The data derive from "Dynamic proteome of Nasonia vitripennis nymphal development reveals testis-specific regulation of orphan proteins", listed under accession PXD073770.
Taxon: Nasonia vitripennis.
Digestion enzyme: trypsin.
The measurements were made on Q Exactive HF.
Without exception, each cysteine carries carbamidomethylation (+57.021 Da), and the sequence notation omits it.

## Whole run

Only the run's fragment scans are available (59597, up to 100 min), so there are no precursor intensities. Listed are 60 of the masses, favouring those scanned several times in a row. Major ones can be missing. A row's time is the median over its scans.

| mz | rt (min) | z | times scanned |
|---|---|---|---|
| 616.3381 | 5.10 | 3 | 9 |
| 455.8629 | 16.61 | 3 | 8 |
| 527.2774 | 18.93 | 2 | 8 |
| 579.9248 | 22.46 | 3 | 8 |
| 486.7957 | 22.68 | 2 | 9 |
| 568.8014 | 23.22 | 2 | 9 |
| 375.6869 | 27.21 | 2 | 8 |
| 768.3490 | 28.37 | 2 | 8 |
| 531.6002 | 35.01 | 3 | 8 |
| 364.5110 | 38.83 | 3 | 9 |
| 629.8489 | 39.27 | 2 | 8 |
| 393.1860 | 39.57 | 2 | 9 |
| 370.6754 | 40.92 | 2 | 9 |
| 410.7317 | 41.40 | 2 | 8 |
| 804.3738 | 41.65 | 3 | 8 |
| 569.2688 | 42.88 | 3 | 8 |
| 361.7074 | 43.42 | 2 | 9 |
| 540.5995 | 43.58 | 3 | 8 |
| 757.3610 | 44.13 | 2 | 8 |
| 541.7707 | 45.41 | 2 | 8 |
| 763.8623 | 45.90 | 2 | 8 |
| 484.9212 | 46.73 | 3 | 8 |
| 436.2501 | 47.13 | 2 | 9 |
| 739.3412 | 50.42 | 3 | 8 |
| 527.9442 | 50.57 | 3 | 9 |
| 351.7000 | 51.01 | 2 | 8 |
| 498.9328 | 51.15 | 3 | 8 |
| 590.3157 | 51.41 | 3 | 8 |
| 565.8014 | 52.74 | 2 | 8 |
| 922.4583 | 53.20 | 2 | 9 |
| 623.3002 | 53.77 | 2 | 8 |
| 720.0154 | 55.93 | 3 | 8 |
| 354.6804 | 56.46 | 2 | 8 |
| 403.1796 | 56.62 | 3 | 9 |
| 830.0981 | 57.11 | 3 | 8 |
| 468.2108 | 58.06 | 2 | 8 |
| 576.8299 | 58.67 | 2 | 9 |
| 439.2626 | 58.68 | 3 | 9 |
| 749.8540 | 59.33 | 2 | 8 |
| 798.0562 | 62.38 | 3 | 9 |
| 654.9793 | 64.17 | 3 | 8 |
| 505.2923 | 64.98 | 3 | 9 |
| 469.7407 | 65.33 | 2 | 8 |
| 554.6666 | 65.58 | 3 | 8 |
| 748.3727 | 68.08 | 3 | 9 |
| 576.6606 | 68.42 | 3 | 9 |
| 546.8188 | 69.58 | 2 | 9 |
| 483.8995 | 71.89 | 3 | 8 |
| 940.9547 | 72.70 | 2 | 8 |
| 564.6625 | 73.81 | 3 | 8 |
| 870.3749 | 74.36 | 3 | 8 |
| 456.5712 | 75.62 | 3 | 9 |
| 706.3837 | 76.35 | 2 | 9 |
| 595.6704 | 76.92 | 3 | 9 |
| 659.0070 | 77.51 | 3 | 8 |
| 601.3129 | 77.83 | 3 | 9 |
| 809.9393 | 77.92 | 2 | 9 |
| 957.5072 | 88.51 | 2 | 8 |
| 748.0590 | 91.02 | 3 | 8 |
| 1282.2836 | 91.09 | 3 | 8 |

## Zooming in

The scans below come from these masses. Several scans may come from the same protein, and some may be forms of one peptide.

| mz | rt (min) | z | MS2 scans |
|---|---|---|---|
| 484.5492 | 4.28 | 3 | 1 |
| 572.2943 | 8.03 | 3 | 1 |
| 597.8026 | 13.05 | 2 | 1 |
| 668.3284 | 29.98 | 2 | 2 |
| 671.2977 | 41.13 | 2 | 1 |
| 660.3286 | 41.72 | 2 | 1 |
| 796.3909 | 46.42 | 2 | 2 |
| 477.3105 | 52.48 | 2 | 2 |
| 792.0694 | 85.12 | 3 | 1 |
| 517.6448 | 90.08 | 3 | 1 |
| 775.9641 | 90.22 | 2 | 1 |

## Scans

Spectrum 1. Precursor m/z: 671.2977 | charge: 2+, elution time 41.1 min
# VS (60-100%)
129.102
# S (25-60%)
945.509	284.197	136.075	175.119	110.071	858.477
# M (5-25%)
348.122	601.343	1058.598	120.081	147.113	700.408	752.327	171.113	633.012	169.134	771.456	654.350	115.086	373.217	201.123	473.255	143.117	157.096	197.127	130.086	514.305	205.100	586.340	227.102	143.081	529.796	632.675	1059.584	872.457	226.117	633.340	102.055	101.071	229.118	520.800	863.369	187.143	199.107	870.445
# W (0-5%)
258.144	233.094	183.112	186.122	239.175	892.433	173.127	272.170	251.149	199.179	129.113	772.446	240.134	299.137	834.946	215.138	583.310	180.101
Peptide matches: unknown
Seems to contain ions of: GLLLSSAVSPNKR [z=2] - 171.113 = b2, 175.119 = y1, 284.197 = b3, 601.343 = y5, 700.408 = y6, 858.477 = y8, 945.509 = y9, 1058.598 = y10

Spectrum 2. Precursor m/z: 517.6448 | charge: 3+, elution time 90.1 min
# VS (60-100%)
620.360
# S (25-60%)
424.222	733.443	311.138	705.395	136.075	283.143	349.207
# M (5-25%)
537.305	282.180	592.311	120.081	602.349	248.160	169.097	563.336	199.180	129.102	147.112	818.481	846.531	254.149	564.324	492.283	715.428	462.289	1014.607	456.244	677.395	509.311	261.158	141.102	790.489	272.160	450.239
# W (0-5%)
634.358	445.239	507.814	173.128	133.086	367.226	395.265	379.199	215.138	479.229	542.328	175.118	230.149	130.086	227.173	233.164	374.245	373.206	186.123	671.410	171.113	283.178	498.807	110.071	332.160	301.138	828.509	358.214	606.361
Peptide matches:
- YFLLPALLGTLTTK (confidence 0.99)
Identified fragments: 120.081 = F immonium, 129.102 = y1-H2O, 130.086 = y1-NH3, 136.075 = Y immonium, 141.102 = PA-CO internal, 147.112 = y1, 169.097 = PA internal, 171.113 = LG internal, 199.180 = LL-CO internal, 215.138 = TL internal, 227.173 = LL internal, 230.149 = y2-H2O, 233.164 = FL-CO internal, 248.160 = y2, 254.149 = LGT-H2O internal, 261.158 = FL internal, 272.160 = LGT internal, 282.180 = LPA internal, 283.143 = a2, 311.138 = b2, 349.207 = y3, 367.226 = y7(2+), 373.206 = GTLT internal, 374.245 = FLL internal, 395.265 = LLPA internal, 424.222 = b3, 462.289 = y4, 498.807 = y10-H2O(2+), 507.814 = y10(2+), 509.311 = a4, 537.305 = b4, 563.336 = y5, 602.349 = y6-H2O, 606.361 = a5, 620.360 = y6, 634.358 = b5, 705.395 = b6, 715.428 = y7-H2O, 733.443 = y7, 790.489 = a7, 818.481 = b7, 828.509 = y8-H2O, 846.531 = y8, 1014.607 = y10

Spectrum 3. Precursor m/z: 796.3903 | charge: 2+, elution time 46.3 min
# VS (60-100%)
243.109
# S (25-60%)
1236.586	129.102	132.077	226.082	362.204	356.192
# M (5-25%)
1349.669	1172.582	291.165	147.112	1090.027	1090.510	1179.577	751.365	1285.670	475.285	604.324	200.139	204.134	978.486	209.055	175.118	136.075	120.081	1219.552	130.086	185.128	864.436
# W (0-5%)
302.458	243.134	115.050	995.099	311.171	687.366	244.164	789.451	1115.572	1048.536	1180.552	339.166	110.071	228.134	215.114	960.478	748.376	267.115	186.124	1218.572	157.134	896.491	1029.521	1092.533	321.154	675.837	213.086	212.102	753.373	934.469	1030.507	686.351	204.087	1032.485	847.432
Peptide matches:
- NQIGSNNLM[+15.9949]EIASGK (confidence 0.99)
Identified fragments: 129.102 = y1-H2O, 130.086 = y1-NH3, 147.112 = y1, 157.134 = IA-CO internal, 185.128 = IA internal, 186.124 = y2-H2O, 200.139 = NL-CO internal, 204.134 = y2, 215.114 = a2, 226.082 = b2-NH3, 228.134 = NL internal, 243.109 = b2, 243.134 = EI internal, 291.165 = y3, 339.166 = b3-NH3, 356.192 = b3, 362.204 = y4, 475.285 = y5, 604.324 = y6, 687.366 = y7-CH4SO, 751.365 = y7, 847.432 = y8-NH3, 864.436 = y8, 960.478 = y9-H2O, 978.486 = y9, 1092.533 = y10, 1115.572 = y11-CH4SO, 1172.582 = y12-CH4SO, 1179.577 = y11, 1218.572 = y12-H2O, 1219.552 = y12-NH3, 1236.586 = y12, 1285.670 = y13-CH4SO, 1349.669 = y13

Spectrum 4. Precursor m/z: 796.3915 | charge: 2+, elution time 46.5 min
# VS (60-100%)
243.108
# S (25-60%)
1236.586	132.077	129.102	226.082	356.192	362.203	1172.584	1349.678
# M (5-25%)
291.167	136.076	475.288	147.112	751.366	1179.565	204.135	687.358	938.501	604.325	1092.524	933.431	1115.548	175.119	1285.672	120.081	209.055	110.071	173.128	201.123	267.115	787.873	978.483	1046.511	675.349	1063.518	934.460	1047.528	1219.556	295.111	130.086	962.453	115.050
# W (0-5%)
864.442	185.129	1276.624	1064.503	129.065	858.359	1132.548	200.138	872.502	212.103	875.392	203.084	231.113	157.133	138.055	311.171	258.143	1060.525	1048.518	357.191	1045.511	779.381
The same precursor as scan 3 and at about the same time. The peaks in common include scan 3's y6, y7, y8, y9, y10, y11, y12 and y13.
Peptide matches:
- NQIGSNNLM[+15.9949]EIASGK (confidence 0.99)
Identified fragments: 129.102 = y1-H2O, 130.086 = y1-NH3, 147.112 = y1, 157.133 = IA-CO internal, 185.129 = IA internal, 204.135 = y2, 226.082 = b2-NH3, 243.108 = b2, 258.143 = IGS internal, 291.167 = y3, 356.192 = b3, 362.203 = y4, 475.288 = y5, 604.325 = y6, 675.349 = y13(2+), 751.366 = y7, 787.873 = precursor-NH3(2+), 864.442 = y8, 978.483 = y9, 1092.524 = y10, 1172.584 = y12-CH4SO, 1179.565 = y11, 1219.556 = y12-NH3, 1236.586 = y12, 1285.672 = y13-CH4SO, 1349.678 = y13

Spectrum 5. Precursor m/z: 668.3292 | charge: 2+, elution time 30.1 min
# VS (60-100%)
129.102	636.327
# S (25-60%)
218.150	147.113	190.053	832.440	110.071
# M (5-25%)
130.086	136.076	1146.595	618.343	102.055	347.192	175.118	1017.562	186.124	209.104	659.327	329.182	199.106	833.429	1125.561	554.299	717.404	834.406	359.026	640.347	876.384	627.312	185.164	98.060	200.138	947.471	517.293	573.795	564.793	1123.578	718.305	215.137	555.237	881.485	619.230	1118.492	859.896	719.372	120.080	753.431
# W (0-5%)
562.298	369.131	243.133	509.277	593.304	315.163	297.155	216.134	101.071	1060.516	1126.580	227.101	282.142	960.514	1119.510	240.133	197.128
Peptide matches:
- [+42.0106]-M[+15.9949]EGKDVTGIEAK (confidence 0.99)
Identified fragments: 102.055 = E immonium, 129.102 = y1-H2O, 130.086 = y1-NH3, 147.113 = y1, 190.053 = b1, 200.138 = y2-H2O, 218.150 = y2, 297.155 = EGK-H2O internal, 315.163 = EGK internal, 329.182 = y3-H2O, 347.192 = y3, 509.277 = y10(2+), 517.293 = y5, 555.237 = b5-CH4SO, 564.793 = y11-H2O(2+), 573.795 = y11(2+), 618.343 = y6, 619.230 = b5, 636.327 = precursor-CH4SO(2+), 659.327 = precursor-H2O(2+), 717.404 = y7, 718.305 = b6, 832.440 = y8, 876.384 = b8, 1017.562 = y10, 1118.492 = b10, 1146.595 = y11

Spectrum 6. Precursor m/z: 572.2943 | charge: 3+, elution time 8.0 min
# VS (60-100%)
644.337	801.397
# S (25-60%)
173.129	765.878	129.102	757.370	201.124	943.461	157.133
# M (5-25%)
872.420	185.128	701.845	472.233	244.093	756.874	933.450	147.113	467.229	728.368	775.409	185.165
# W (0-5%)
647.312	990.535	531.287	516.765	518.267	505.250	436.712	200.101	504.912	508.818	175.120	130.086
Peptide matches:
- IAQDPEASKKESQQR (confidence 0.99)
Identified fragments: 157.133 = a2, 175.120 = y1, 185.128 = b2, 200.101 = AQ internal, 244.093 = QD internal, 518.267 = y4, 531.287 = y9(2+), 644.337 = y11(2+), 647.312 = y5, 701.845 = y12(2+), 756.874 = y13-H2O(2+), 757.370 = y13-NH3(2+), 765.878 = y13(2+), 775.409 = y6, 801.397 = y14(2+), 990.535 = y8

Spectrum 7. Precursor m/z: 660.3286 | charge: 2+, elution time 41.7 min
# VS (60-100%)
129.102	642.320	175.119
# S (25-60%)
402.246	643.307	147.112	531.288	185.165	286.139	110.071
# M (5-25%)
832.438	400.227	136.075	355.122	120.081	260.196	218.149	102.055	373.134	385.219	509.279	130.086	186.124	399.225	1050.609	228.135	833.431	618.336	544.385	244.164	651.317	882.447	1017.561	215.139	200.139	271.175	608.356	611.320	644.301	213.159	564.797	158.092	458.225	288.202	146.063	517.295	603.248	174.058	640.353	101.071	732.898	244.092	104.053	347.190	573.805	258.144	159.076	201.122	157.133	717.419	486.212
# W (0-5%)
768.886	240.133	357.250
Against scan 5, the neutral mass is about 16.00 Da lighter. Shared peaks include that scan's y3, y5, y6, y7, y8, y10, y10(2+) and y11(2+). Moved by the same mass: scan 5's b1 to 174.058.
Peptide matches:
- [+42.0106]-MEGKDVTGIEAK (confidence 0.99)
Identified fragments: 102.055 = E immonium, 104.053 = M immonium, 129.102 = y1-H2O, 130.086 = y1-NH3, 146.063 = a1, 147.112 = y1, 174.058 = b1, 200.139 = y2-H2O, 201.122 = y2-NH3, 218.149 = y2, 240.133 = VTG-H2O internal, 258.144 = VTG internal, 347.190 = y3, 509.279 = y10(2+), 517.295 = y5, 564.797 = y11-H2O(2+), 573.805 = y11(2+), 603.248 = b5, 618.336 = y6, 651.317 = precursor-H2O(2+), 717.419 = y7, 832.438 = y8, 1017.561 = y10

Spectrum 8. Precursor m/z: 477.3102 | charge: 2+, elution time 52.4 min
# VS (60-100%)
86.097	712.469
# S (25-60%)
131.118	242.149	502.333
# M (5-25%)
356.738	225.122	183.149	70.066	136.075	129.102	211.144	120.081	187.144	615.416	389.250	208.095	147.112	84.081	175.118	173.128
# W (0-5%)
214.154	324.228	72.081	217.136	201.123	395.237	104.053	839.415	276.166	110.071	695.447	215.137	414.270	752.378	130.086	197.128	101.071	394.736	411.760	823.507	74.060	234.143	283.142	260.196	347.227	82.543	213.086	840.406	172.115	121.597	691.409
Peptide matches:
- LQPIIITR (confidence 0.99)
Identified fragments: 70.066 = P immonium, 74.060 = T immonium, 86.097 = L/I immonium, 101.071 = Q immonium, 175.118 = y1, 183.149 = PI-CO internal, 187.144 = IT-CO internal, 197.128 = IT-H2O internal, 211.144 = PI internal, 214.154 = a2, 215.137 = IT internal, 225.122 = b2-NH3, 242.149 = b2, 276.166 = y2, 324.228 = PII internal, 356.738 = y6(2+), 389.250 = y3, 411.760 = y7-H2O(2+), 502.333 = y4, 615.416 = y5, 695.447 = y6-NH3, 712.469 = y6, 823.507 = y7-NH3

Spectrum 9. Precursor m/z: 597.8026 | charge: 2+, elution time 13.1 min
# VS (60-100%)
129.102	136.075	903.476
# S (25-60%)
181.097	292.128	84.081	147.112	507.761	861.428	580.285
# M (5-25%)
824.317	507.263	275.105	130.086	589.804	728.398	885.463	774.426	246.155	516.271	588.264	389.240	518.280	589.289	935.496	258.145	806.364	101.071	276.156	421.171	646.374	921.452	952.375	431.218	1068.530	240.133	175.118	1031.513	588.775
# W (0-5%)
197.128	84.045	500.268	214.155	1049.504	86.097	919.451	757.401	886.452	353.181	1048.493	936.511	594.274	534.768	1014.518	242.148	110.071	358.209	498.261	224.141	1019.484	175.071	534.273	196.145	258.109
Peptide matches:
- YQEQKELEK (confidence 0.99)
Identified fragments: 84.045 = E-H2O immonium, 84.081 = K-NH3 immonium, 86.097 = L/I immonium, 101.071 = Q immonium, 129.102 = y1-H2O, 130.086 = y1-NH3, 136.075 = Y immonium, 147.112 = y1, 258.109 = QE internal, 258.145 = y2-H2O, 275.105 = b2-NH3, 276.156 = y2, 292.128 = b2, 389.240 = y3, 421.171 = b3, 500.268 = y4-H2O, 507.263 = y8-H2O(2+), 507.761 = y8-NH3(2+), 516.271 = y8(2+), 518.280 = y4, 589.289 = precursor-NH3(2+), 646.374 = y5, 757.401 = y6-NH3, 774.426 = y6, 806.364 = b6, 885.463 = y7-H2O, 886.452 = y7-NH3, 903.476 = y7, 919.451 = b7, 1014.518 = y8-NH3, 1048.493 = b8, 1049.504 = b8 iso1

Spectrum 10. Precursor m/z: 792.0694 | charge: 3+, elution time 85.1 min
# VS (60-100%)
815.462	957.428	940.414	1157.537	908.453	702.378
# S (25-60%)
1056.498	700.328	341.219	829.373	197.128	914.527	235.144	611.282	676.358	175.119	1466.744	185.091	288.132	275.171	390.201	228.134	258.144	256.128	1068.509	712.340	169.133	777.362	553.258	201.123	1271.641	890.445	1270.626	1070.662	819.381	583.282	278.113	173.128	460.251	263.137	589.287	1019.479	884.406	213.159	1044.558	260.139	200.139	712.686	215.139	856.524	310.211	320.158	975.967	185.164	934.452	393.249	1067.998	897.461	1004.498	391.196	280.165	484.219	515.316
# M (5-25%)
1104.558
Peptide matches:
- VYGAGYPSLPVLTVQEFYDQK (confidence 0.99)
Identified fragments: 169.133 = PV-CO internal, 173.128 = SL-CO internal, 185.091 = PS internal, 185.164 = VL-CO internal, 197.128 = PV internal, 200.139 = VQ-CO internal, 201.123 = SL internal, 213.159 = VL internal, 215.139 = LT internal, 228.134 = VQ internal, 235.144 = a2, 258.144 = y2-NH3, 263.137 = b2, 275.171 = y2, 310.211 = LPV internal, 320.158 = b3, 390.201 = y3, 391.196 = b4, 553.258 = y4, 583.282 = a6, 611.282 = b6, 676.358 = y11-H2O(2+), 700.328 = y5, 777.362 = b8-H2O, 829.373 = y6, 890.445 = b9-H2O, 908.453 = b9, 940.414 = y7-NH3, 957.428 = y7, 1056.498 = y8, 1104.558 = b11, 1157.537 = y9, 1270.626 = y10, 1466.744 = y12

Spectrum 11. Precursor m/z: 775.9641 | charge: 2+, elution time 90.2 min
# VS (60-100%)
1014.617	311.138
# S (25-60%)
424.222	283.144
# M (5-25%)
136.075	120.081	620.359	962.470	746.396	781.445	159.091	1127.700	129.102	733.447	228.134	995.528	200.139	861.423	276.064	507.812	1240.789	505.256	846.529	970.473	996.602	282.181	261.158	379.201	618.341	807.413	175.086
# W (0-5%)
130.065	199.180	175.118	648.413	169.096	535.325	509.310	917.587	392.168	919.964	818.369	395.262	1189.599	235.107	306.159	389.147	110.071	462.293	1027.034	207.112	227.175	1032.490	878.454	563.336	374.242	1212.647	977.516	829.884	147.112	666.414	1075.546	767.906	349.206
Same neutral mass as scan 2, at another charge and at about the same time. Shared peaks include scan 2's y3, y4, y5, y6, y7, y8, y10 and y10(2+).
Peptide matches:
- YFLLPALLGTLTTK (confidence 0.99)
Identified fragments: 120.081 = F immonium, 129.102 = y1-H2O, 136.075 = Y immonium, 147.112 = y1, 169.096 = PA internal, 199.180 = LL-CO internal, 227.175 = LL internal, 261.158 = FL internal, 282.181 = LPA internal, 283.144 = a2, 311.138 = b2, 349.206 = y3, 374.242 = FLL internal, 395.262 = LLPA internal, 424.222 = b3, 462.293 = y4, 507.812 = y10(2+), 563.336 = y5, 620.359 = y6, 733.447 = y7, 846.529 = y8, 996.602 = y10-H2O, 1014.617 = y10, 1127.700 = y11, 1240.789 = y12

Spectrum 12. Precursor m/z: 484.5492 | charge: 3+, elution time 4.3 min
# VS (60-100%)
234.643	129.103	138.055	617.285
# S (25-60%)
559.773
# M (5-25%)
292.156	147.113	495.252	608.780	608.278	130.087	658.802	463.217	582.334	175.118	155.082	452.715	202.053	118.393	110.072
Peptide matches:
- AM[+15.9949]DEYKDDHRR (confidence 0.99)
Identified fragments: 110.072 = H immonium, 155.082 = b2-CH4SO, 175.118 = y1, 234.643 = y3(2+), 292.156 = y4(2+), 463.217 = precursor-CH4SO(3+), 495.252 = y7(2+), 559.773 = y8(2+), 608.278 = y9-H2O(2+), 608.780 = y9-NH3(2+), 617.285 = y9(2+)

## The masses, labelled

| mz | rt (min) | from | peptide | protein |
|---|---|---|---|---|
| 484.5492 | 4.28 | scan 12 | AM[+15.9949]DEYKDDHRR | Immunoglobulin-binding protein 1 (A0A7M7G8Z2) |
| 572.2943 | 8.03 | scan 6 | IAQDPEASKKESQQR | Immunoglobulin-binding protein 1 (A0A7M7G8Z2) |
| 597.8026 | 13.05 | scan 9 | YQEQKELEK | Immunoglobulin-binding protein 1 (A0A7M7G8Z2) |
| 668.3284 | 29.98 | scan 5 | [+42.0106]-M[+15.9949]EGKDVTGIEAK | Immunoglobulin-binding protein 1 (A0A7M7G8Z2) |
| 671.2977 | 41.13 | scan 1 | unassigned | - |
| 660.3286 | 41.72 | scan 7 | [+42.0106]-MEGKDVTGIEAK | Immunoglobulin-binding protein 1 (A0A7M7G8Z2) |
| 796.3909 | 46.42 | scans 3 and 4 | NQIGSNNLM[+15.9949]EIASGK | Immunoglobulin-binding protein 1 (A0A7M7G8Z2) |
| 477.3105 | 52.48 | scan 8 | LQPIIITR | Immunoglobulin-binding protein 1 (A0A7M7G8Z2) |
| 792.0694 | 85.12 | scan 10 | VYGAGYPSLPVLTVQEFYDQK | Immunoglobulin-binding protein 1 (A0A7M7G8Z2) |
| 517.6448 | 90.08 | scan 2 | YFLLPALLGTLTTK | Immunoglobulin-binding protein 1 (A0A7M7G8Z2) |
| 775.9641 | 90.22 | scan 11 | YFLLPALLGTLTTK | Immunoglobulin-binding protein 1 (A0A7M7G8Z2) |

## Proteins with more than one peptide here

- Scans 2, 3, 4, 5, 6, 7, 8, 9, 10, 11 and 12: 8 peptides of Immunoglobulin-binding protein 1 (100123895, A0A7M7G8Z2). These scans cover residues 1-12, 89-102, 173-181, 235-249, 256-263, 270-290, 301-315 and 346-356 of its 365 residues.